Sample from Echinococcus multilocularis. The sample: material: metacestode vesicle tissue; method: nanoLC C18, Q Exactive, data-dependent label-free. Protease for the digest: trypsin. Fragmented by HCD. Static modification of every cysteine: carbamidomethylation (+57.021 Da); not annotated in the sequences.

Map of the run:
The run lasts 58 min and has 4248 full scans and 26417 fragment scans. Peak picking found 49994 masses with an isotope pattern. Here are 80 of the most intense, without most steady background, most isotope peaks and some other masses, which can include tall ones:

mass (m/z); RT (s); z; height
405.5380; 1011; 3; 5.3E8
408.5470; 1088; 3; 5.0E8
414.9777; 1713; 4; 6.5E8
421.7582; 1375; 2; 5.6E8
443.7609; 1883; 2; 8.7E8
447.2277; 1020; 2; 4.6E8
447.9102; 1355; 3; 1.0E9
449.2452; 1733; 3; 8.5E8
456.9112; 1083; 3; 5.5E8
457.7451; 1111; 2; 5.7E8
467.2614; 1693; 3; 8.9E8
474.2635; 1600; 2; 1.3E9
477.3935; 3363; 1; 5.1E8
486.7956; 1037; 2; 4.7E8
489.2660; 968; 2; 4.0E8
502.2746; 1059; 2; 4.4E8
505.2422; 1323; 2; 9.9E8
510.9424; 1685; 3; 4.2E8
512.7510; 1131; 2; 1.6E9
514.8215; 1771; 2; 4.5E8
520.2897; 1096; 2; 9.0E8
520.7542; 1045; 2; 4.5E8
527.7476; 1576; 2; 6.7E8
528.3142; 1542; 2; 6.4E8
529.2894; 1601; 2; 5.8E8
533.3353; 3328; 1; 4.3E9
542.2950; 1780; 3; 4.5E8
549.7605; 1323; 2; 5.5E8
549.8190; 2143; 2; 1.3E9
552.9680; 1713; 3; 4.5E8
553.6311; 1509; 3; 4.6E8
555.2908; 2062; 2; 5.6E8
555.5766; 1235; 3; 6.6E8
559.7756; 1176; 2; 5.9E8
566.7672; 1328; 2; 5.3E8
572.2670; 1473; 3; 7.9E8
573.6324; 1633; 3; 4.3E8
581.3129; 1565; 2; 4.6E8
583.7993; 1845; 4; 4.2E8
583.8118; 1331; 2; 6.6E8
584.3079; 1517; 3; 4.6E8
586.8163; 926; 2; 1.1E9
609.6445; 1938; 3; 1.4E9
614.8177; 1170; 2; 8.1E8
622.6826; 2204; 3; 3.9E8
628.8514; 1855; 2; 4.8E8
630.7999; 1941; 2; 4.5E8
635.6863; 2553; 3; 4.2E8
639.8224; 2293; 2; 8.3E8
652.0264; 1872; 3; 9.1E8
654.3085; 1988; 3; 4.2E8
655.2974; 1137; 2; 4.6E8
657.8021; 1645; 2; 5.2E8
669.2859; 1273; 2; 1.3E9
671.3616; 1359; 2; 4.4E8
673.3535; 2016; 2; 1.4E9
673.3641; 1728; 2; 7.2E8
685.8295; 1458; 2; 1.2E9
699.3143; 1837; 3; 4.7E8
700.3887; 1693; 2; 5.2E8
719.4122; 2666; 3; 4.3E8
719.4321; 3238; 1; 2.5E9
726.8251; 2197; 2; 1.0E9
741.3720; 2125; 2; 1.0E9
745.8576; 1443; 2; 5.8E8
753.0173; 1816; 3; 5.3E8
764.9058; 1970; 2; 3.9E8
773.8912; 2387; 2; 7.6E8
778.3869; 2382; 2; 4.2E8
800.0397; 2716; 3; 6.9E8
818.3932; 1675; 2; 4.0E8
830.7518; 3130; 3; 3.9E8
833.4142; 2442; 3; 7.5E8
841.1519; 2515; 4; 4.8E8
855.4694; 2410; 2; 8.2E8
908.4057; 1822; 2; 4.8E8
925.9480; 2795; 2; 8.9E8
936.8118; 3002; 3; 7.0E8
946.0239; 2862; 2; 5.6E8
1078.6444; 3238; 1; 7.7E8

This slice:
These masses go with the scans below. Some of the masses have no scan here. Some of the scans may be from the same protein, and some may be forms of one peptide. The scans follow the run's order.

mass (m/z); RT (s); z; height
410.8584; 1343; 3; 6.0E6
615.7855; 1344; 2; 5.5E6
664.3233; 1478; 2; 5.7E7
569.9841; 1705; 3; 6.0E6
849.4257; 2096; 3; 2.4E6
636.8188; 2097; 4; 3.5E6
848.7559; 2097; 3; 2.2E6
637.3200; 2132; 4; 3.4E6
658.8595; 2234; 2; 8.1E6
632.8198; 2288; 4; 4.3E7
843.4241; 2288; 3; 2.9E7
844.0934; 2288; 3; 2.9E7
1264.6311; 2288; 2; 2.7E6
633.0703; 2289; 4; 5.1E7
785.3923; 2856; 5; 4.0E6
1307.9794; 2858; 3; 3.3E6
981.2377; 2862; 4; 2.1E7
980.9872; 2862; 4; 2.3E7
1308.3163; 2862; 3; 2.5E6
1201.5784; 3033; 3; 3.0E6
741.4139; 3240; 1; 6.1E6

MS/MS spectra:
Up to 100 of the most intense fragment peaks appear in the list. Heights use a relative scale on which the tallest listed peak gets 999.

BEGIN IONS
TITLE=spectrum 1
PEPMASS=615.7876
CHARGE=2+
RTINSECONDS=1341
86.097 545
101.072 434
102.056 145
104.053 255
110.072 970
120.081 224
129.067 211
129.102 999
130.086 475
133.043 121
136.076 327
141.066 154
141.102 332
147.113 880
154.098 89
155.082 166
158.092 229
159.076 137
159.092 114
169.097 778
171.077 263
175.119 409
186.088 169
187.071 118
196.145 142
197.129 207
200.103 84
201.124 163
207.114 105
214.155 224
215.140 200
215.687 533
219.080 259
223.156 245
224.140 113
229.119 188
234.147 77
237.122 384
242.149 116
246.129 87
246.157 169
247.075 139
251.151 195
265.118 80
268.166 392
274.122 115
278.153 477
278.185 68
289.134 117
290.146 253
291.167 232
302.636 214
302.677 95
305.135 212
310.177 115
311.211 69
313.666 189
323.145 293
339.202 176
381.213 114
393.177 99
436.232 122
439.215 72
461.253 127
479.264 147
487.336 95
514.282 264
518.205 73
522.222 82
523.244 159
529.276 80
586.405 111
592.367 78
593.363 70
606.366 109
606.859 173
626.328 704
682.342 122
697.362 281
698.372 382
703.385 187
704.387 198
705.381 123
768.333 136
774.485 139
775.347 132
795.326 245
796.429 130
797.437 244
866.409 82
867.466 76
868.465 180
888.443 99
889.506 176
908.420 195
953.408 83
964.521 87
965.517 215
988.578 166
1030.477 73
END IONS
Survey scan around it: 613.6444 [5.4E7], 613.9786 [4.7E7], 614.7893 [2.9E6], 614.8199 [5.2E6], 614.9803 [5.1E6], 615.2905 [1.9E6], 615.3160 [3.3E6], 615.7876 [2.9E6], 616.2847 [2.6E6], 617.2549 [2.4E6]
Interpreted peaks:
m/z 129.10: y1-H2O
m/z 110.07: H immonium
m/z 147.11: y1
m/z 86.10: L/I immonium
m/z 278.15: y2
m/z 130.09: y1-NH3
m/z 323.15: b3
m/z 104.05: M immonium
m/z 795.33: y6
m/z 158.09: a2
m/z 305.14: b3-H2O
m/z 908.42: y7
m/z 186.09: b2
m/z 523.24: y8++
m/z 102.06: E immonium
m/z 436.23: b4
m/z 133.04: C(cam) immonium
m/z 393.18: y3
m/z 953.41: b8
m/z 522.22: y4
Assignment: NAHICLEDMK
Confidence: 90%
Protein: Expressed conserved protein (EmuJ_000865600, A0A068YFD4)
Likely co-fragmented peptide: TYPAVAPPGEAR, 2+, precursor 614.82. Ions: y1 175.12, y2 246.16, b2 265.12, y5 529.28, y6 626.33, y7 697.36, y8 796.43, y9 867.47, y10 964.52

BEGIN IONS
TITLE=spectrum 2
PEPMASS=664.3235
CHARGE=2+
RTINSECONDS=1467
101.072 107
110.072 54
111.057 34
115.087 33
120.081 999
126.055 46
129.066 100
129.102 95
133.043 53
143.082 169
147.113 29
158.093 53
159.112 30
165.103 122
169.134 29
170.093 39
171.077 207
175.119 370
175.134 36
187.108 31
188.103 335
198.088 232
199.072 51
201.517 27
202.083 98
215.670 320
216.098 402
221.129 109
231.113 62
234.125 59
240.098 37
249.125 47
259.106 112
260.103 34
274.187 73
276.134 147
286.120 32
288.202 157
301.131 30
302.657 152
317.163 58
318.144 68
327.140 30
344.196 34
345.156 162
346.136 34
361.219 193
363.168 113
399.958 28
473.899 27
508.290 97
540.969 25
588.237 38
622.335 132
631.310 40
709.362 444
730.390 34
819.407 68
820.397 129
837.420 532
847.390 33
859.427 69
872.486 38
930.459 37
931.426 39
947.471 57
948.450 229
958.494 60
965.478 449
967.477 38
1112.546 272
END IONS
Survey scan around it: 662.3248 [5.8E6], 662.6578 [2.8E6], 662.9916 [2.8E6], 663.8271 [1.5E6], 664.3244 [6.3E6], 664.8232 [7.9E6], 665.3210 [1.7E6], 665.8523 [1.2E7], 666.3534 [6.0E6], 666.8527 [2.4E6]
Interpreted peaks:
m/z 120.08: F immonium
m/z 837.42: y7
m/z 965.48: y8
m/z 709.36: y6
m/z 216.10: b2
m/z 175.12: y1
m/z 188.10: a2
m/z 1112.55: y9
m/z 198.09: b2-H2O
m/z 948.45: y8-NH3
m/z 361.22: y3
m/z 345.16: b3-H2O
m/z 276.13: internal FQ
m/z 622.34: y5
m/z 820.40: y7-NH3
m/z 363.17: b3
m/z 221.13: internal TF-CO
m/z 101.07: Q immonium
m/z 202.08: internal SN
m/z 508.29: y4
m/z 274.19: y2
m/z 819.41: y7-H2O
m/z 231.11: internal TF-H2O
m/z 947.47: y8-H2O
m/z 158.09: y1-NH3
m/z 199.07: b2-NH3
m/z 249.13: internal TF
m/z 344.20: y3-NH3
m/z 346.14: b3-NH3
m/z 187.11: internal SV
m/z 159.11: internal SV-CO
Assignment: NTFQQSNFSVR
Confidence: 99%
Protein: Expressed conserved protein (EmuJ_000865600, A0A068YFD4)

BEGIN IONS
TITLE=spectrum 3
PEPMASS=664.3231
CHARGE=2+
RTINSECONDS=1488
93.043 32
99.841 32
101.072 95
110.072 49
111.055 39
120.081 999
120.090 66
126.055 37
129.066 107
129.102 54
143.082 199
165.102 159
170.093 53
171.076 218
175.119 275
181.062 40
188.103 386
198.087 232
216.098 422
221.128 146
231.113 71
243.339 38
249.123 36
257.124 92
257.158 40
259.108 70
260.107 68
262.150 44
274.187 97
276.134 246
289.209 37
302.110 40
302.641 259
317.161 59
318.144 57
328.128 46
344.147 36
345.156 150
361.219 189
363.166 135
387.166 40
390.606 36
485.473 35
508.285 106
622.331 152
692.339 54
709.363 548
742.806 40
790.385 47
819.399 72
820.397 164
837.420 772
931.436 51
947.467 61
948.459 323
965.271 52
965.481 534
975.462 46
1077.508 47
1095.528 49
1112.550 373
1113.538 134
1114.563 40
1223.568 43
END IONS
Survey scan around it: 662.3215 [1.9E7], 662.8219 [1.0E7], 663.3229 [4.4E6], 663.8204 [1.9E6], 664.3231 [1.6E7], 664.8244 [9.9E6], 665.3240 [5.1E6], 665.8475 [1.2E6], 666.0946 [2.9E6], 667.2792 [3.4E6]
Same precursor as scan 2 and at about the same time. Shared peaks include that scan's y2, y3, y4, y5, y6, y7, y8 and y9.
Interpreted peaks:
m/z 120.08: F immonium
m/z 837.42: y7
m/z 709.36: y6
m/z 965.48: y8
m/z 216.10: b2
m/z 188.10: a2
m/z 1112.55: y9
m/z 948.46: y8-NH3
m/z 175.12: y1
m/z 276.13: internal FQ
m/z 198.09: b2-H2O
m/z 361.22: y3
m/z 820.40: y7-NH3
m/z 622.33: y5
m/z 345.16: b3-H2O
m/z 221.13: internal TF-CO
m/z 363.17: b3
m/z 508.29: y4
m/z 274.19: y2
m/z 101.07: Q immonium
m/z 257.12: internal QQ
m/z 231.11: internal TF-H2O
m/z 947.47: y8-H2O
m/z 692.34: y6-NH3
m/z 1095.53: y9-NH3
m/z 257.16: y2-NH3
m/z 249.12: internal TF
Assignment: NTFQQSNFSVR
Confidence: 99%
Protein: Expressed conserved protein (EmuJ_000865600, A0A068YFD4)

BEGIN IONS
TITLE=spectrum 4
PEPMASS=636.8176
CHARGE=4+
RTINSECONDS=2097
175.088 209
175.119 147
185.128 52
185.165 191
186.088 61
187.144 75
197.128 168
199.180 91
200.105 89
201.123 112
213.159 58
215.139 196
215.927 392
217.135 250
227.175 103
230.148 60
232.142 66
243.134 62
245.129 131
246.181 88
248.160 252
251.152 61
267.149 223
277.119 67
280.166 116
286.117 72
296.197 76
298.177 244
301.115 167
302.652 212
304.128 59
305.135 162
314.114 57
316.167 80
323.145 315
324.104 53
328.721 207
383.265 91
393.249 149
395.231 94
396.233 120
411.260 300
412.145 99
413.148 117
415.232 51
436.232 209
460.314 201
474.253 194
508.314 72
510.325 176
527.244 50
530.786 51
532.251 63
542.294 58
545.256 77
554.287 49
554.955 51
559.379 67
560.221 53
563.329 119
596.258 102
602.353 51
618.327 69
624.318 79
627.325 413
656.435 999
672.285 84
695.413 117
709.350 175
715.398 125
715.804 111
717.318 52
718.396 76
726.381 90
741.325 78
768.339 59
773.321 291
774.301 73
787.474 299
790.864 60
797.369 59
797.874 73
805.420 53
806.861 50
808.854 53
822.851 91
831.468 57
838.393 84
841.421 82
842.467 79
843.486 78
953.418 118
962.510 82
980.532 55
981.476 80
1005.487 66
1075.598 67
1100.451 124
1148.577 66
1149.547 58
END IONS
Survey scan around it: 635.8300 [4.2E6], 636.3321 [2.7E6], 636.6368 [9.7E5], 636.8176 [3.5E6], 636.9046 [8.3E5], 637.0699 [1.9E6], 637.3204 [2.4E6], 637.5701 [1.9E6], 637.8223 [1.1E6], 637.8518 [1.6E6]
Compared with scan 1, this peptide measures about 1313.68 Da heavier. The peaks in common include that scan's b2, b3, b4 and b8.
Interpreted peaks:
m/z 656.44: y6
m/z 323.15: b3
m/z 411.26: internal PVTL
m/z 787.47: y7
m/z 773.32: b13++
m/z 298.18: internal PVT
m/z 436.23: b4
m/z 328.72: y6++
m/z 460.31: y4
m/z 709.35: b6
m/z 305.14: b3-H2O
m/z 1100.45: b9
m/z 953.42: b8
m/z 280.17: internal PVT-H2O
m/z 715.80: b12++
m/z 596.26: b5
m/z 822.85: b14++
m/z 246.18: y2
m/z 672.29: b11++
m/z 838.39: b7
m/z 559.38: y5
m/z 186.09: b2
Assignment: NAHICLEDM[+15.9949]KDSDVIMPVTLVK
Confidence: 99%
Protein: Expressed conserved protein (EmuJ_000865600, A0A068YFD4)

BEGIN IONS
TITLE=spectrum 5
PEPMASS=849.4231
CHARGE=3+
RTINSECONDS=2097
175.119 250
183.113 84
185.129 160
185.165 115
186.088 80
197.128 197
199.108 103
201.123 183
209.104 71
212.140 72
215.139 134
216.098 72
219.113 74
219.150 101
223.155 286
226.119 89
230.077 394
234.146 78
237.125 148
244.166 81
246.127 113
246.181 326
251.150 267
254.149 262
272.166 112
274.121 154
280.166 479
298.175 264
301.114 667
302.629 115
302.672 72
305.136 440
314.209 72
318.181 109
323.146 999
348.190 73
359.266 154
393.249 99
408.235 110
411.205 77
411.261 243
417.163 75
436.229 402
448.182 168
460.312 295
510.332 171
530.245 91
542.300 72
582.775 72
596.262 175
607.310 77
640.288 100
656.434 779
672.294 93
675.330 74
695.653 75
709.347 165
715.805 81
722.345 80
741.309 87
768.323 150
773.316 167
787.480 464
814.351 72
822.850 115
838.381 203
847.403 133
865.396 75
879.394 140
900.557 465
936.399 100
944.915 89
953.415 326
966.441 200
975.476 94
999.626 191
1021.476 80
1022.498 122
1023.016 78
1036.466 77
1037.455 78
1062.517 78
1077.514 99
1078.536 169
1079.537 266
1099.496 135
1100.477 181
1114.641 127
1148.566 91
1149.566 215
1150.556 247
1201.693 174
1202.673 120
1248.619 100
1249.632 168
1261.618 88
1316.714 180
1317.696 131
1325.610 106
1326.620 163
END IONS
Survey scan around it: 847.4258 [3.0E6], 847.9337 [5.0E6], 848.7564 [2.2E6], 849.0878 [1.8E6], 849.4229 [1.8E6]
Interpreted peaks:
m/z 323.15: b3
m/z 656.43: y6
m/z 280.17: internal PVT-H2O
m/z 900.56: y8
m/z 787.48: y7
m/z 305.14: b3-H2O
m/z 436.23: b4
m/z 953.42: b8
m/z 246.18: y2
m/z 460.31: y4
m/z 298.18: internal PVT
m/z 411.26: internal PVTL
m/z 838.38: b7
m/z 999.63: y9
m/z 1316.71: y12
m/z 596.26: b5
m/z 1201.69: y11
m/z 773.32: b13++
m/z 709.35: b6
m/z 359.27: y3
m/z 879.39: b15++
m/z 822.85: b14++
m/z 408.24: a4
m/z 672.29: b11++
m/z 944.92: b16++
m/z 715.81: b12++
m/z 186.09: b2
m/z 417.16: internal DSDV
m/z 314.21: internal VTL
Assignment: NAHICLEDM[+15.9949]KDSDVIMPVTLVK with an M+2 precursor
Confidence: 99%
Protein: Expressed conserved protein (EmuJ_000865600, A0A068YFD4)

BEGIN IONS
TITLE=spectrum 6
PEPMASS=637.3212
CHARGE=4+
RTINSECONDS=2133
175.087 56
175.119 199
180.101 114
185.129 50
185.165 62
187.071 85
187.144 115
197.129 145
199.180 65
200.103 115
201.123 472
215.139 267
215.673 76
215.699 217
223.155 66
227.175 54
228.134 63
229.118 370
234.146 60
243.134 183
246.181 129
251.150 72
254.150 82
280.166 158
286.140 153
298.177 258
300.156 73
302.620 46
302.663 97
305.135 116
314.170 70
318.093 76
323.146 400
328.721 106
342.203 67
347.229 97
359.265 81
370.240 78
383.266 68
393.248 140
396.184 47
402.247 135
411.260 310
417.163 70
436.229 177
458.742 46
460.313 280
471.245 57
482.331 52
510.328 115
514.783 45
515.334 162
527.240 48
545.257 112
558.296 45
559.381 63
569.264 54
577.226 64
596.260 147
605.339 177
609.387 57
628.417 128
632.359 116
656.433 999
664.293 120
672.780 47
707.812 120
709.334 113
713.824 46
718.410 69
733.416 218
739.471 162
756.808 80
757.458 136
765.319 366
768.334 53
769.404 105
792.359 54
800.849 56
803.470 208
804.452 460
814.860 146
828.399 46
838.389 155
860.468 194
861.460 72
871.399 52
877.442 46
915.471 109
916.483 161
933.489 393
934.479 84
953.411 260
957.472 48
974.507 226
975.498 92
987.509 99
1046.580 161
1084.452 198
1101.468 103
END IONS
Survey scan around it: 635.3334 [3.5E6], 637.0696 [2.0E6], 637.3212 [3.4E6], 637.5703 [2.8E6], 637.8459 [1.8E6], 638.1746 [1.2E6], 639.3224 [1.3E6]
Interpreted peaks:
m/z 656.43: y6
m/z 323.15: b3
m/z 765.32: b13++
m/z 411.26: internal PVTL
m/z 460.31: y4
m/z 953.41: b8
m/z 298.18: internal PVT
m/z 803.47: y7
m/z 1084.45: b9
m/z 436.23: b4
m/z 739.47: y7-CH4SO
m/z 280.17: internal PVT-H2O
m/z 838.39: b7
m/z 596.26: b5
m/z 814.86: b14++
m/z 246.18: y2
m/z 707.81: b12++
m/z 664.29: b11++
m/z 305.14: b3-H2O
m/z 510.33: internal PVTLV
m/z 328.72: y6++
m/z 359.27: y3
m/z 756.81: b13-NH3++
m/z 318.09: internal DSD
m/z 417.16: internal DSDV
m/z 559.38: y5
m/z 871.40: b15++
Assignment: NAHICLEDMKDSDVIM[+15.9949]PVTLVK with an M+2 precursor
Confidence: 99%
Protein: Expressed conserved protein (EmuJ_000865600, A0A068YFD4)

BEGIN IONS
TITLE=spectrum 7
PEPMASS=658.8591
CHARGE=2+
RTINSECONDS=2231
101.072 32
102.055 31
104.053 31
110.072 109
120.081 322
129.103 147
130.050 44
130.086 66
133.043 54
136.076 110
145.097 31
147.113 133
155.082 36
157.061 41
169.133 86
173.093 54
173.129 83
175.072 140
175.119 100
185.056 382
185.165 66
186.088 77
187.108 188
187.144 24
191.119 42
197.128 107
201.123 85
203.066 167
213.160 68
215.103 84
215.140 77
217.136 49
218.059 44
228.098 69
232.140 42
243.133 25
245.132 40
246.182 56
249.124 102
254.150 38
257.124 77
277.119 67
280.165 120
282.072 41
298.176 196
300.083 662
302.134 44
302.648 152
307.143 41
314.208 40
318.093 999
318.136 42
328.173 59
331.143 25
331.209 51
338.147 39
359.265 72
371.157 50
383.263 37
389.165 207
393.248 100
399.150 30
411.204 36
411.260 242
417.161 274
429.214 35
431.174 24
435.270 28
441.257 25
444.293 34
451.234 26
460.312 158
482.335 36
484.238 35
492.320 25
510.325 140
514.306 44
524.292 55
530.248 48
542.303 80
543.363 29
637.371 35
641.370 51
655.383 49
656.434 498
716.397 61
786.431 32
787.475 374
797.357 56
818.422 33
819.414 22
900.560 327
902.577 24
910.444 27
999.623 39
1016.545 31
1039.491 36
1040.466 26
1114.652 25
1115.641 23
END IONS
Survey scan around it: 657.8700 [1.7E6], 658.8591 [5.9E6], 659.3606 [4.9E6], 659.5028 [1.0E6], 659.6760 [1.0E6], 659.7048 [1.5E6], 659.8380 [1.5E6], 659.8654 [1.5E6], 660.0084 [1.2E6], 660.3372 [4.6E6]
Relative to scan 4, the neutral mass is about 1227.54 Da lighter. Recurring here: scan 4's y2, y4, y6 and y7.
Interpreted peaks:
m/z 318.09: b3
m/z 300.08: b3-H2O
m/z 656.43: y6
m/z 185.06: b2-H2O
m/z 787.48: y7
m/z 900.56: y8
m/z 417.16: b4
m/z 411.26: internal PVTL
m/z 389.17: a4
m/z 298.18: internal PVT
m/z 187.11: internal DV-CO
m/z 203.07: b2
m/z 460.31: y4
m/z 129.10: y1-H2O
m/z 175.07: a2
m/z 510.33: internal PVTLV
m/z 147.11: y1
m/z 280.17: internal PVT-H2O
m/z 197.13: internal PV
m/z 169.13: internal PV-CO
m/z 201.12: internal VT
m/z 215.10: internal DV
m/z 173.13: internal VT-CO
m/z 215.14: internal TL
m/z 359.27: y3
m/z 213.16: internal VI
m/z 185.17: internal VI-CO
m/z 130.09: y1-NH3
m/z 246.18: y2
m/z 217.14: internal IM-CO
m/z 530.25: b5
m/z 302.13: internal SDV
m/z 245.13: internal IM
m/z 314.21: internal VTL
m/z 999.62: y9
m/z 429.21: internal MPVT
m/z 104.05: M immonium
m/z 399.15: b4-H2O
m/z 1114.65: y10
m/z 187.14: internal TL-CO
Assignment: DSDVIMPVTLVK
Confidence: 99%
Protein: Expressed conserved protein (EmuJ_000865600, A0A068YFD4)

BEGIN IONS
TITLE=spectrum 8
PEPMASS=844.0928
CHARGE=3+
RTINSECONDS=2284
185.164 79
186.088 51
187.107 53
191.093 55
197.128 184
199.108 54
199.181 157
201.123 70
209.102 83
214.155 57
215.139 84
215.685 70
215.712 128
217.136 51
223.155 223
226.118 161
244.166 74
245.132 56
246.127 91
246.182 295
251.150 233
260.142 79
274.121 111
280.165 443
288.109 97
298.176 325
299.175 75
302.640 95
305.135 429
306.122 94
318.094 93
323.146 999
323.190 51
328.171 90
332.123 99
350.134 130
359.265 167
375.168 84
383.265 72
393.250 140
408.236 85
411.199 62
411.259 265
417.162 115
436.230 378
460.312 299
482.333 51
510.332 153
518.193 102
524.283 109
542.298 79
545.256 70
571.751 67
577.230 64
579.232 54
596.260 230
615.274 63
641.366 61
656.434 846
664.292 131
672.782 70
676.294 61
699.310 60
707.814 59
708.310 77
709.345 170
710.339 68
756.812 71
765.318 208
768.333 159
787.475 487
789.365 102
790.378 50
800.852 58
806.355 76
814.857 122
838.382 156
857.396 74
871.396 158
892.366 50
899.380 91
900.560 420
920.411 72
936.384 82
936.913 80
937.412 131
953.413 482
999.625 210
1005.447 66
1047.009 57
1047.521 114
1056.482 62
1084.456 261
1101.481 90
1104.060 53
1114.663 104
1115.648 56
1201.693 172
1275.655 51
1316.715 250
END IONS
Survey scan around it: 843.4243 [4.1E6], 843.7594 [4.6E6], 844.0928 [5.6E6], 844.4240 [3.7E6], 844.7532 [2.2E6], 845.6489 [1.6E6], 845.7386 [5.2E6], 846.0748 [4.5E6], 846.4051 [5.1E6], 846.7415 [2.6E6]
Interpreted peaks:
m/z 323.15: b3
m/z 656.43: y6
m/z 787.48: y7
m/z 953.41: b8
m/z 280.17: internal PVT-H2O
m/z 305.14: b3-H2O
m/z 900.56: y8
m/z 436.23: b4
m/z 298.18: internal PVT
m/z 460.31: y4
m/z 246.18: y2
m/z 411.26: internal PVTL
m/z 1084.46: b9
m/z 1316.72: y12
m/z 251.15: internal HI
m/z 596.26: b5
m/z 223.16: internal HI-CO
m/z 999.63: y9
m/z 765.32: b13++
m/z 197.13: internal PV
m/z 1201.69: y11
m/z 709.35: b6
m/z 359.27: y3
m/z 871.40: b15++
m/z 838.38: b7
m/z 510.33: internal PVTLV
m/z 937.41: b16++ iso1
m/z 664.29: b11++
m/z 814.86: b14++
m/z 417.16: internal DSDV
m/z 274.12: internal IC
m/z 1114.66: y10
m/z 518.19: internal CLED
m/z 306.12: b3-NH3
m/z 318.09: internal DSD
m/z 246.13: internal IC-CO
m/z 328.17: internal MPV
m/z 408.24: a4
m/z 375.17: internal DMK
m/z 215.14: internal TL
m/z 209.10: internal AH
m/z 936.38: b8-NH3
m/z 936.91: b16++
m/z 260.14: internal MK
m/z 708.31: b12++ iso1
m/z 756.81: b13-NH3++
m/z 201.12: internal VT
m/z 707.81: b12++
m/z 1047.01: y18++
m/z 245.13: internal IM
m/z 579.23: b5-NH3
m/z 186.09: b2
m/z 217.14: internal IM-CO
Assignment: NAHICLEDMKDSDVIMPVTLVK with an M+2 precursor
Confidence: 99%
Protein: Expressed conserved protein (EmuJ_000865600, A0A068YFD4)

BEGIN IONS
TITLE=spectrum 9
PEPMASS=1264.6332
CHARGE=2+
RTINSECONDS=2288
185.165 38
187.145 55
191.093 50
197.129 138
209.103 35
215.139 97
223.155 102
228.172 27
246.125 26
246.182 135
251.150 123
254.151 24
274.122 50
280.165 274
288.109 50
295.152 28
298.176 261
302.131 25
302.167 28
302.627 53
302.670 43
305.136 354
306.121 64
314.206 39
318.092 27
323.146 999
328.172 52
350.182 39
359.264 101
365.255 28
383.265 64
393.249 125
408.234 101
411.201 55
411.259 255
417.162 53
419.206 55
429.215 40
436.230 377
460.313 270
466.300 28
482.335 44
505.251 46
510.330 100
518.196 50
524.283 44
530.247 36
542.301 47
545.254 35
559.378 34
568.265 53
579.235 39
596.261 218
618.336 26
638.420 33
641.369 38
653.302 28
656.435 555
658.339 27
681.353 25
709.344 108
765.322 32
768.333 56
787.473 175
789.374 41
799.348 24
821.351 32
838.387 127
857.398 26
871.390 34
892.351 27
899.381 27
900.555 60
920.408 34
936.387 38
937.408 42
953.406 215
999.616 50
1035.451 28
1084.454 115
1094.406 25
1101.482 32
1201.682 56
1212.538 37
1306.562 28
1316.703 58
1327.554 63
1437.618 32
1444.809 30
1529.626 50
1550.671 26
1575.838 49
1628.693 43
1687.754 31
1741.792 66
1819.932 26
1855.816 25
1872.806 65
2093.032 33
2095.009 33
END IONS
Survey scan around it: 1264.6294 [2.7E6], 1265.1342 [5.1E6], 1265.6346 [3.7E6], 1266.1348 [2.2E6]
Compared with scan 4, the neutral mass is about 15.99 Da lighter. The peaks in common include scan 4's b6, b7, b8, y2, y4, y5, y6 and y7. Shifted by that mass, divided by the ion's charge: that scan's b9 to 1084.45, b13++ to 765.32.
Interpreted peaks:
m/z 323.15: b3
m/z 656.44: y6
m/z 436.23: b4
m/z 305.14: b3-H2O
m/z 280.17: internal PVT-H2O
m/z 460.31: y4
m/z 298.18: internal PVT
m/z 411.26: internal PVTL
m/z 596.26: b5
m/z 953.41: b8
m/z 787.47: y7
m/z 197.13: internal PV
m/z 246.18: y2
m/z 838.39: b7
m/z 251.15: internal HI
m/z 1084.45: b9
m/z 709.34: b6
m/z 223.16: internal HI-CO
m/z 359.26: y3
m/z 408.23: a4
m/z 510.33: internal PVTLV
m/z 215.14: internal TL
m/z 1741.79: b15
m/z 1872.81: b16
m/z 306.12: b3-NH3
m/z 1327.55: b11
m/z 900.56: y8
m/z 1316.70: y12
m/z 1201.68: y11
m/z 187.15: internal TL-CO
m/z 419.21: b4-NH3
m/z 417.16: internal DSDV
m/z 568.27: a5
m/z 274.12: internal IC
m/z 999.62: y9
m/z 1529.63: b13
m/z 1575.84: y14
m/z 1628.69: b14
m/z 429.22: internal MPVT
m/z 579.24: b5-NH3
m/z 314.21: internal VTL
m/z 936.39: b8-NH3
m/z 1212.54: b10
m/z 209.10: internal AH
m/z 871.39: b15++
m/z 559.38: y5
m/z 638.42: y6-H2O
m/z 2093.03: y18
m/z 821.35: b7-NH3
m/z 765.32: b13++
m/z 1444.81: y13
m/z 295.15: a3
m/z 318.09: internal DSD
m/z 228.17: y2-H2O
m/z 246.13: internal IC-CO
m/z 1819.93: y16
m/z 1855.82: b16-NH3
m/z 681.35: a6
Assignment: NAHICLEDMKDSDVIMPVTLVK
Confidence: 99%
Protein: Expressed conserved protein (EmuJ_000865600, A0A068YFD4)

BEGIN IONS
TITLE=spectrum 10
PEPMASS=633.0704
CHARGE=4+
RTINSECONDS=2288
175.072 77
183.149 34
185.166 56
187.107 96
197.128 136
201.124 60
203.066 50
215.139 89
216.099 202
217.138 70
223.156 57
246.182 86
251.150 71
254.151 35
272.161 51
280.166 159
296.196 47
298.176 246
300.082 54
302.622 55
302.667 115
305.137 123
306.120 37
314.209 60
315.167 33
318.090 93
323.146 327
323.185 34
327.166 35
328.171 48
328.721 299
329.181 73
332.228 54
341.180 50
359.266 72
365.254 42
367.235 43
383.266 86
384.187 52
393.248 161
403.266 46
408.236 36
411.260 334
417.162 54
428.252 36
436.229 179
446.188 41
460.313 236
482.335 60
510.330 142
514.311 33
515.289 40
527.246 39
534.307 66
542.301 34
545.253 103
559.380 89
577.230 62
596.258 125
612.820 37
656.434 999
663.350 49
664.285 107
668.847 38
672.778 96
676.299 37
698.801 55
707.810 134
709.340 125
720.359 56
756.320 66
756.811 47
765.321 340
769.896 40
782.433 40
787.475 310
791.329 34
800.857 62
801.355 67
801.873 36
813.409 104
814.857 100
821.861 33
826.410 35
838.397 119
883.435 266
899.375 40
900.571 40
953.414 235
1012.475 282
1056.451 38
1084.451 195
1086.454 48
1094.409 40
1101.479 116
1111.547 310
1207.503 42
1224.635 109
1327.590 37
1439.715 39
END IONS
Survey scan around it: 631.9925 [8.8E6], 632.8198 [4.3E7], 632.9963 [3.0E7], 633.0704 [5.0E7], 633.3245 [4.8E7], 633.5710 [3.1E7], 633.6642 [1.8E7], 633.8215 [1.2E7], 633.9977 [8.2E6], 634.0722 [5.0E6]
Interpreted peaks:
m/z 656.43: y6
m/z 765.32: b13++
m/z 411.26: internal PVTL
m/z 323.15: b3
m/z 787.48: y7
m/z 328.72: y6++
m/z 298.18: internal PVT
m/z 460.31: y4
m/z 953.41: b8
m/z 1084.45: b9
m/z 436.23: b4
m/z 280.17: internal PVT-H2O
m/z 510.33: internal PVTLV
m/z 197.13: internal PV
m/z 707.81: b12++
m/z 709.34: b6
m/z 596.26: b5
m/z 305.14: b3-H2O
m/z 838.40: b7
m/z 664.29: b11++
m/z 814.86: b14++
m/z 318.09: internal DSD
m/z 215.14: internal TL
m/z 559.38: y5
m/z 246.18: y2
m/z 175.07: internal DS-CO
m/z 359.27: y3
m/z 251.15: internal HI
m/z 756.32: b13-H2O++
m/z 201.12: internal VT
m/z 314.21: internal VTL
m/z 223.16: internal HI-CO
m/z 698.80: b12-H2O++
m/z 417.16: internal DSDV
m/z 300.08: internal DSD-H2O
m/z 203.07: internal DS
m/z 328.17: internal MPV
m/z 296.20: internal VTL-H2O
m/z 756.81: b13-NH3++
m/z 446.19: internal KDSD
m/z 900.57: y8
m/z 306.12: b3-NH3
m/z 1327.59: b11
m/z 408.24: a4
Assignment: NAHICLEDMKDSDVIMPVTLVK with an M+1 precursor
Confidence: 99%
Protein: Expressed conserved protein (EmuJ_000865600, A0A068YFD4)

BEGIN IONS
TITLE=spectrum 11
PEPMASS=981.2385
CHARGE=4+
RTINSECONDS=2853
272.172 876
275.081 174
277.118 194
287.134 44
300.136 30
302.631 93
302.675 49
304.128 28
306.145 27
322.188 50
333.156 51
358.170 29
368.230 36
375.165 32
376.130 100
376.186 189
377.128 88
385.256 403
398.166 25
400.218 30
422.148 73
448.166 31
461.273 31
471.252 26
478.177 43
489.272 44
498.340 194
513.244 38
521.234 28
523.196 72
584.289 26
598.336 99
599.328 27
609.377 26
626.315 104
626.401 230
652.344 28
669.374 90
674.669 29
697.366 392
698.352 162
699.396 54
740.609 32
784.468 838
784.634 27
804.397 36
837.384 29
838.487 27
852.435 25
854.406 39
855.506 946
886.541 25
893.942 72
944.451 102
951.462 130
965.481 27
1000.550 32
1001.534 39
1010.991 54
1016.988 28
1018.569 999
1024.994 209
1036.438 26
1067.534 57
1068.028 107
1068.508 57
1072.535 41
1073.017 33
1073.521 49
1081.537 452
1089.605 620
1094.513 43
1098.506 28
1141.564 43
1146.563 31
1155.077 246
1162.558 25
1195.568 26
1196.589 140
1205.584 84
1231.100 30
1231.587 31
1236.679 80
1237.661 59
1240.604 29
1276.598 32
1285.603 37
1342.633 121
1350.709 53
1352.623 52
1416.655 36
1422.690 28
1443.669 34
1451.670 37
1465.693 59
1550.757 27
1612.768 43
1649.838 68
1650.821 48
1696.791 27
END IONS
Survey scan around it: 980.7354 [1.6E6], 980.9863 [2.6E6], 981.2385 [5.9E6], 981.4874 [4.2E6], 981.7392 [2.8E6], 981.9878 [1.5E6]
Interpreted peaks:
m/z 1018.57: y9
m/z 855.51: y8
m/z 272.17: y2
m/z 784.47: y7
m/z 1089.61: y10
m/z 1081.54: b19++
m/z 385.26: y3
m/z 697.37: b6
m/z 1155.08: b20++
m/z 626.40: y5
m/z 1024.99: b18++
m/z 277.12: b2
m/z 498.34: y4
m/z 376.19: b3
m/z 275.08: internal CN
m/z 1196.59: b21-H2O++
m/z 951.46: b17++
m/z 1342.63: b23++
m/z 1068.03: y18++ iso1
m/z 944.45: b24+++
m/z 376.13: internal TCN
m/z 669.37: a6
m/z 1205.58: b21++
m/z 1236.68: y11
m/z 422.15: internal CNF
m/z 523.20: internal FTCN
m/z 893.94: b16++
m/z 1649.84: b15
m/z 1067.53: y18++
m/z 1350.71: y12
m/z 333.16: internal NFA
m/z 322.19: internal IHA
m/z 1073.52: b19-NH3++ iso1
m/z 489.27: b4
m/z 287.13: internal SAQ
m/z 1094.51: b10
m/z 1072.54: b19-H2O++
m/z 1001.53: y9-NH3
m/z 513.24: internal HDFL
m/z 1451.67: b25++
m/z 1285.60: b22++
m/z 368.23: y3-NH3
m/z 1073.02: b19-NH3++
m/z 1276.60: b22-H2O++
m/z 1000.55: y9-H2O
m/z 461.27: a4
m/z 1146.56: b20-NH3++
m/z 400.22: internal SAQI
m/z 358.17: b3-H2O
m/z 1240.60: y21-H2O++
m/z 1422.69: b13
m/z 1550.76: b14
m/z 965.48: b9
m/z 306.15: internal AYA
m/z 838.49: y8-NH3
m/z 471.25: b4-H2O
m/z 1195.57: b11
m/z 609.38: y5-NH3
m/z 398.17: internal PGNE
Assignment: FEVIHAPGNETLNQVHDFLFTCNFAYASAQILPR with an M+2 precursor
Confidence: 99%
Protein: Expressed conserved protein (EmuJ_000865600, A0A068YFD4)

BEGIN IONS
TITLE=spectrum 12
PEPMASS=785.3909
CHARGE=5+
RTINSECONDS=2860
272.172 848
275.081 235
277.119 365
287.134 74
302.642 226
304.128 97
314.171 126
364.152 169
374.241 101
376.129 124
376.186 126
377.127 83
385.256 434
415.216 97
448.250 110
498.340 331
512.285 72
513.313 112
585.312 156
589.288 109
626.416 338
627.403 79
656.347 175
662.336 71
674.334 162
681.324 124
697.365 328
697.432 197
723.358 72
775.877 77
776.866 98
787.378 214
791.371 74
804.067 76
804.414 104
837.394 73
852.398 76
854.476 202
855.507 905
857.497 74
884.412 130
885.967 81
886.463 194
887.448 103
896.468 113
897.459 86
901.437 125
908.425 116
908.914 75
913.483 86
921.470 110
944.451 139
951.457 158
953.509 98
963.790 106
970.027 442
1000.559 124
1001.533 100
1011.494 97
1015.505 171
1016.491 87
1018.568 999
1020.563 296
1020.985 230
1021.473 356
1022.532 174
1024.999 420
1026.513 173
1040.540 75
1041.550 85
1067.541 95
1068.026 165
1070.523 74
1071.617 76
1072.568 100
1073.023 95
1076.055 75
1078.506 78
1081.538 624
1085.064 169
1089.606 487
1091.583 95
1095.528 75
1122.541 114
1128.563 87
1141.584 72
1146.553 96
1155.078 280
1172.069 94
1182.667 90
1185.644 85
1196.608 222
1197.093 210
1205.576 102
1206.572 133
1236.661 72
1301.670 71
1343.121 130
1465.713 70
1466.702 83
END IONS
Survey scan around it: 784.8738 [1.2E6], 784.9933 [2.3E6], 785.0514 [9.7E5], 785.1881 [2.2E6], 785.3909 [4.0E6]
Interpreted peaks:
m/z 1018.57: y9
m/z 855.51: y8
m/z 272.17: y2
m/z 1081.54: b19++
m/z 1089.61: y10
m/z 385.26: y3
m/z 1025.00: b18++
m/z 277.12: b2
m/z 498.34: y4
m/z 697.37: b6
m/z 1155.08: b20++
m/z 275.08: internal CN
m/z 1196.61: b21-H2O++
m/z 1197.09: b21-NH3++
m/z 697.43: y6
m/z 951.46: b17++
m/z 944.45: b24+++
m/z 376.19: b3
m/z 376.13: internal TCN
m/z 1000.56: y9-H2O
m/z 589.29: b11-H2O++
m/z 1001.53: y9-NH3
m/z 1072.57: y10-NH3
m/z 1146.55: b20-NH3++
m/z 1073.02: b19-NH3++
m/z 1067.54: y18++
m/z 1016.49: b18-NH3++
m/z 775.88: b14++
m/z 804.07: b21+++
m/z 287.13: internal SAQ
m/z 1236.66: y11
Assignment: FEVIHAPGNETLNQVHDFLFTCNFAYASAQILPR with an M+3 precursor
Confidence: 55%
Other possibilities: FEVIHAPGNETLNQVHDFLFTCN[+0.9840]FAYASAQILPR with an M+2 precursor (confidence 45%)
The 1 Da shift has two readings: isotope or deamidation.
Protein: Expressed conserved protein (EmuJ_000865600, A0A068YFD4)

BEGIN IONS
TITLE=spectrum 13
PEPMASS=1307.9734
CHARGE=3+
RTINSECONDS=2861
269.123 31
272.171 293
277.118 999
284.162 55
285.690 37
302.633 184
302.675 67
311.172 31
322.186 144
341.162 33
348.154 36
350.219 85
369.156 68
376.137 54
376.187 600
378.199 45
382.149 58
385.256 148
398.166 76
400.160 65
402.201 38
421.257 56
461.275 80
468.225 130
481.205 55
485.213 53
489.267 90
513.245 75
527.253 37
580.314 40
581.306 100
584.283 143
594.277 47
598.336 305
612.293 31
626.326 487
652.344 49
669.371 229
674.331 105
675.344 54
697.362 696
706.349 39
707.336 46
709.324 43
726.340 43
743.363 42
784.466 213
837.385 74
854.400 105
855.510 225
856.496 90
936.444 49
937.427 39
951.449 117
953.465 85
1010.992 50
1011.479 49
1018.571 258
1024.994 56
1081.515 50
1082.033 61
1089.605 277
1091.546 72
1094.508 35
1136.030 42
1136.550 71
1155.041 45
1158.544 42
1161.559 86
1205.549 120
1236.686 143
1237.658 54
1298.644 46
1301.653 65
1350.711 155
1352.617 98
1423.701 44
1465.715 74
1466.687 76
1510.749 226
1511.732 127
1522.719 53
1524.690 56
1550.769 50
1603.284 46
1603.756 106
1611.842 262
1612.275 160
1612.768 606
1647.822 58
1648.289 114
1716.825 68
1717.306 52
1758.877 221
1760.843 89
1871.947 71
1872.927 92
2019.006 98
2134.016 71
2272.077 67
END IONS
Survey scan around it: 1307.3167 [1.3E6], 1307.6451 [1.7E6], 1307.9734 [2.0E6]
Interpreted peaks:
m/z 277.12: b2
m/z 697.36: b6
m/z 1612.77: b28++
m/z 376.19: b3
m/z 626.33: b5
m/z 598.34: a5
m/z 272.17: y2
m/z 1089.61: y10
m/z 1018.57: y9
m/z 669.37: a6
m/z 1510.75: y13
m/z 855.51: y8
m/z 1758.88: y15
m/z 784.47: y7
m/z 1350.71: y12
m/z 385.26: y3
m/z 322.19: internal IHA
m/z 1236.69: y11
m/z 1648.29: b29++
m/z 1603.76: b28-H2O++
m/z 2019.01: y17
m/z 489.27: b4
m/z 350.22: internal VIH
m/z 461.28: a4
m/z 398.17: internal PGNE
m/z 513.25: internal HDFL
m/z 2134.02: y18
m/z 1871.95: y16
m/z 1716.83: y30++
m/z 1301.65: prec-H2O+++
m/z 400.16: internal HDF
m/z 1082.03: b19++
m/z 1524.69: b26-H2O++
m/z 421.26: internal VIHA
m/z 1298.64: y22-NH3++
m/z 1423.70: b13
m/z 1094.51: b10
m/z 269.12: internal PGN
Assignment: FEVIHAPGNETLN[+0.9840]QVHDFLFTCNFAYASAQILPR with an M+1 precursor
Confidence: 70%
Other possibilities: FEVIHAPGN[+0.9840]ETLNQVHDFLFTCNFAYASAQILPR with an M+1 precursor (confidence 15%)
Protein: Expressed conserved protein (EmuJ_000865600, A0A068YFD4)

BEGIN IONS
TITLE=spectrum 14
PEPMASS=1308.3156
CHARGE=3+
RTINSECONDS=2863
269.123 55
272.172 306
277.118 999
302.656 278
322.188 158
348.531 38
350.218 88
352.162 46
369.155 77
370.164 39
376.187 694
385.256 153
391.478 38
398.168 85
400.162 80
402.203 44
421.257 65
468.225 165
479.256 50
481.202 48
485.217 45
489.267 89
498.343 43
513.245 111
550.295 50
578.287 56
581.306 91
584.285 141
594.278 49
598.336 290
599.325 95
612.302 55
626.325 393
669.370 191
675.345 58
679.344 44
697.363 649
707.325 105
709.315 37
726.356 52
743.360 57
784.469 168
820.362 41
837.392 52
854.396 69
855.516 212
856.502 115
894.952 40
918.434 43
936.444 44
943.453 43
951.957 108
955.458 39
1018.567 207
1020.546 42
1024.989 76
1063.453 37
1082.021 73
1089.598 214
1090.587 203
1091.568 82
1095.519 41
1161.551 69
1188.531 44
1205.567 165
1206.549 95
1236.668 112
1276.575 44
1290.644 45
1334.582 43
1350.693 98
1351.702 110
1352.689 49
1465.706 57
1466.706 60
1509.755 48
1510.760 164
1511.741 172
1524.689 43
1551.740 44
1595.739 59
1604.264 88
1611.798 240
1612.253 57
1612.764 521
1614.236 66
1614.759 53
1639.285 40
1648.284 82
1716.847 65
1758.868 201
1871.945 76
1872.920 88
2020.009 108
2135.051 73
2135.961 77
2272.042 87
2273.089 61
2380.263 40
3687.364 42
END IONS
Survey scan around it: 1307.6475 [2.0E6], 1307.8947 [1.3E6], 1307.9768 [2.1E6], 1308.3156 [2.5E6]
Interpreted peaks:
m/z 277.12: b2
m/z 376.19: b3
m/z 697.36: b6
m/z 1612.76: b28++
m/z 626.33: b5
m/z 272.17: y2
m/z 598.34: a5
m/z 1611.80: y14
m/z 1089.60: y10
m/z 855.52: y8
m/z 1018.57: y9
m/z 1758.87: y15
m/z 669.37: a6
m/z 784.47: y7
m/z 1510.76: y13
m/z 322.19: internal IHA
m/z 385.26: y3
m/z 1236.67: y11
m/z 513.25: internal HDFL
m/z 1351.70: y12 iso1
m/z 951.96: b17++
m/z 1350.69: y12
m/z 489.27: b4
m/z 350.22: internal VIH
m/z 1604.26: y28-NH3++
m/z 1648.28: b29++
m/z 400.16: internal HDF
m/z 1871.95: y16
m/z 1082.02: b19++
m/z 421.26: internal VIHA
m/z 1716.85: y30++
m/z 352.16: internal VHD
m/z 1551.74: b14
m/z 679.34: b6-H2O
m/z 943.45: b17-NH3++
m/z 498.34: y4
m/z 1524.69: b26-H2O++
m/z 1095.52: b10
m/z 1639.29: b29-H2O++
Assignment: FEVIHAPGN[+0.9840]ETLNQVHDFLFTCNFAYASAQILPR with an M+2 precursor
Confidence: 45%
Other possibilities: FEVIHAPGNETLN[+0.9840]QVHDFLFTCNFAYASAQILPR with an M+2 precursor (confidence 30%); FEVIHAPGNETLNQ[+0.9840]VHDFLFTCNFAYASAQILPR with an M+2 precursor (confidence 15%)
Protein: Expressed conserved protein (EmuJ_000865600, A0A068YFD4)

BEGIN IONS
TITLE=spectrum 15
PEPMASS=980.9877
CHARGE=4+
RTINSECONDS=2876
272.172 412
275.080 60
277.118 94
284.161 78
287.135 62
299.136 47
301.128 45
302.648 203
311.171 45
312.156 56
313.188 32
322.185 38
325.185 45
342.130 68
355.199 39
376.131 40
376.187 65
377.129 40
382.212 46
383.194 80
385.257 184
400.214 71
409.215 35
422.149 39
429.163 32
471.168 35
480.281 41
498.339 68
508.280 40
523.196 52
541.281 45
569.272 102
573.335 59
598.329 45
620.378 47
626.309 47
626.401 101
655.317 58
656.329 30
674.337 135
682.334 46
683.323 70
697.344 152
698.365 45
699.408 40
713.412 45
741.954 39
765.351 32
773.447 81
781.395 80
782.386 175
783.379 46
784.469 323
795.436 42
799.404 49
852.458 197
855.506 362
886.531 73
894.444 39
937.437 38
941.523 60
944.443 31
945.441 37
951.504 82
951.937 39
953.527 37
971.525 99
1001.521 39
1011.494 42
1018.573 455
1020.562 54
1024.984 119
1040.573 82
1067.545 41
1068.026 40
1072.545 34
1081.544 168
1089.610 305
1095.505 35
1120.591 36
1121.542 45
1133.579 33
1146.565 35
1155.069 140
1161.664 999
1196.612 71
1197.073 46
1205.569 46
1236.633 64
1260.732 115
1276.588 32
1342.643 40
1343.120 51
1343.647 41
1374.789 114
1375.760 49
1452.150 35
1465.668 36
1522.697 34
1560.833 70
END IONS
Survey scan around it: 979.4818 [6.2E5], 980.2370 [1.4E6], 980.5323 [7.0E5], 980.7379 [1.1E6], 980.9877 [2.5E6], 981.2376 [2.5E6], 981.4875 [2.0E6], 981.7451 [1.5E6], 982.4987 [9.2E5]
Interpreted peaks:
m/z 1018.57: y9
m/z 272.17: y2
m/z 855.51: y8
m/z 784.47: y7
m/z 1089.61: y10
m/z 385.26: y3
m/z 1081.54: b19++
m/z 1155.07: b20++
m/z 1024.98: b18++
m/z 626.40: y5
m/z 277.12: b2
m/z 1196.61: b21-H2O++
m/z 498.34: y4
m/z 376.19: b3
m/z 287.14: internal SAQ
m/z 523.20: internal FTCN
m/z 1197.07: b21-NH3++
m/z 1067.55: y18++
m/z 1342.64: b23++
m/z 376.13: internal TCN
m/z 422.15: internal CNF
m/z 1146.57: b20-NH3++
m/z 1072.55: b19-H2O++
m/z 1276.59: b22-H2O++
m/z 313.19: internal AQI
m/z 944.44: b24+++
Assignment: FEVIHAPGNETLNQVHDFLFTCNFAYASAQILPR with an M+1 precursor
Confidence: 85%
Protein: Expressed conserved protein (EmuJ_000865600, A0A068YFD4)

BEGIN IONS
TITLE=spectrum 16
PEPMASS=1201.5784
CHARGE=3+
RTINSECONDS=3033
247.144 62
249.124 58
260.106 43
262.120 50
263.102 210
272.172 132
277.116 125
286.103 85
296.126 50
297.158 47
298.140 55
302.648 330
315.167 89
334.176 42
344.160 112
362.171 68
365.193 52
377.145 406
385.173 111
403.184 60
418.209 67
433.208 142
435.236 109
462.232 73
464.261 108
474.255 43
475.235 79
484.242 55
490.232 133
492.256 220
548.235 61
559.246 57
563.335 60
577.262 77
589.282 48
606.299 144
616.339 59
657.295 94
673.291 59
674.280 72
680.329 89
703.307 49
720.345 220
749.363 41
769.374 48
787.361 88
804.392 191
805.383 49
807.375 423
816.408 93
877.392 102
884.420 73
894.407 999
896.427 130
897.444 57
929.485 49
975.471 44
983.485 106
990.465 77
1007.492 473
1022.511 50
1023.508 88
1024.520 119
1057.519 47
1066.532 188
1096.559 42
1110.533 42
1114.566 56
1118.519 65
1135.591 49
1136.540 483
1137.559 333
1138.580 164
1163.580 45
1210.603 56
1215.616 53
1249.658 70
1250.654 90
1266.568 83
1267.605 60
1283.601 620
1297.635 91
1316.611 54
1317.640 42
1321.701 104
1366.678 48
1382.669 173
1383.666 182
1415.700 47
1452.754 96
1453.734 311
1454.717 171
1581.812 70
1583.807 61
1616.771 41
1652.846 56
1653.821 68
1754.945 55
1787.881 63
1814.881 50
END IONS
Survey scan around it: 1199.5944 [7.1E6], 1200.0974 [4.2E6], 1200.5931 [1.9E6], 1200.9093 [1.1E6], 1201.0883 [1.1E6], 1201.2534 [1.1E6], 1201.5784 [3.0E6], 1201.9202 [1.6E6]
Interpreted peaks:
m/z 894.41: y8
m/z 1283.60: y11
m/z 1136.54: y10
m/z 1007.49: y9
m/z 807.38: y7
m/z 377.15: b3
m/z 492.26: y4
m/z 720.35: y6
m/z 263.10: b2
m/z 804.39: b7
m/z 1383.67: y12 iso1
m/z 1382.67: y12
m/z 606.30: y5
m/z 433.21: internal PTYA
m/z 490.23: b4
m/z 277.12: internal FE
m/z 344.16: internal PTY-H2O
m/z 435.24: y3
m/z 877.39: y8-NH3
m/z 315.17: internal NLS
m/z 787.36: b7-NH3
m/z 1266.57: y11-NH3
m/z 475.24: y4-NH3
m/z 990.47: y9-NH3
m/z 577.26: b5
m/z 462.23: a4
m/z 674.28: b6-NH3
m/z 362.17: internal PTY
m/z 418.21: y3-NH3
m/z 1118.52: y10-H2O
m/z 1787.88: b16
m/z 247.14: internal VF
m/z 673.29: b6-H2O
m/z 249.12: internal FE-CO
m/z 559.25: b5-H2O
m/z 262.12: internal FN
m/z 1814.88: y16
m/z 703.31: y6-NH3
m/z 297.16: internal NLS-H2O
m/z 1110.53: b20++
m/z 334.18: internal YAV
m/z 749.36: b13-NH3++
m/z 1616.77: y14
Assignment: DFNLSNIVN[+0.9840]IHVFASDPTYAVFEISSNNGPYR with an M+1 precursor
Confidence: 85%
Protein: Expressed conserved protein (EmuJ_000865600, A0A068YFD4)

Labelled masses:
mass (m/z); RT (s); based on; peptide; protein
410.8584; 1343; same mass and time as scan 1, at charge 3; NAHICLEDMK; Expressed conserved protein (A0A068YFD4)
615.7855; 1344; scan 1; NAHICLEDMK; Expressed conserved protein (A0A068YFD4)
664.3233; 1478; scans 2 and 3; NTFQQSNFSVR; Expressed conserved protein (A0A068YFD4)
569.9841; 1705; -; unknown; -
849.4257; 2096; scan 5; NAHICLEDM[+15.9949]KDSDVIMPVTLVK with an M+2 precursor; Expressed conserved protein (A0A068YFD4)
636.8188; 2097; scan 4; NAHICLEDM[+15.9949]KDSDVIMPVTLVK; Expressed conserved protein (A0A068YFD4)
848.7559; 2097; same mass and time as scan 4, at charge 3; NAHICLEDM[+15.9949]KDSDVIMPVTLVK; Expressed conserved protein (A0A068YFD4)
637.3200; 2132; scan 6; NAHICLEDMKDSDVIM[+15.9949]PVTLVK with an M+2 precursor; Expressed conserved protein (A0A068YFD4)
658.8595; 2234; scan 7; DSDVIMPVTLVK; Expressed conserved protein (A0A068YFD4)
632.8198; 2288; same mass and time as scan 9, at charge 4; NAHICLEDMKDSDVIMPVTLVK; Expressed conserved protein (A0A068YFD4)
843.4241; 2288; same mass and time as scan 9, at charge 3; NAHICLEDMKDSDVIMPVTLVK; Expressed conserved protein (A0A068YFD4)
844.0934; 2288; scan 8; NAHICLEDMKDSDVIMPVTLVK with an M+2 precursor; Expressed conserved protein (A0A068YFD4)
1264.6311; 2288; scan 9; NAHICLEDMKDSDVIMPVTLVK; Expressed conserved protein (A0A068YFD4)
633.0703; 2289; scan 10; NAHICLEDMKDSDVIMPVTLVK with an M+1 precursor; Expressed conserved protein (A0A068YFD4)
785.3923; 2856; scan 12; FEVIHAPGNETLNQVHDFLFTCNFAYASAQILPR with an M+3 precursor (uncertain); Expressed conserved protein (A0A068YFD4)
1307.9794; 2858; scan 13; FEVIHAPGNETLN[+0.9840]QVHDFLFTCNFAYASAQILPR with an M+1 precursor (uncertain); Expressed conserved protein (A0A068YFD4)
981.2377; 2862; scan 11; FEVIHAPGNETLNQVHDFLFTCNFAYASAQILPR with an M+2 precursor; Expressed conserved protein (A0A068YFD4)
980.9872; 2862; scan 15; FEVIHAPGNETLNQVHDFLFTCNFAYASAQILPR with an M+1 precursor; Expressed conserved protein (A0A068YFD4)
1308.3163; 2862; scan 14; FEVIHAPGN[+0.9840]ETLNQVHDFLFTCNFAYASAQILPR with an M+2 precursor (uncertain); Expressed conserved protein (A0A068YFD4)
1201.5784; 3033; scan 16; DFNLSNIVN[+0.9840]IHVFASDPTYAVFEISSNNGPYR with an M+1 precursor; Expressed conserved protein (A0A068YFD4)
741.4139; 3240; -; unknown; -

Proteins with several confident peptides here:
- Scans 1, 2, 3, 4, 5, 6, 7, 8, 9, 10, 11, 12, 13, 14, 15 and 16: 6 peptides of Expressed conserved protein (EmuJ_000865600, A0A068YFD4). These scans cover residues 21-53 and 70-135 of its 449 residues.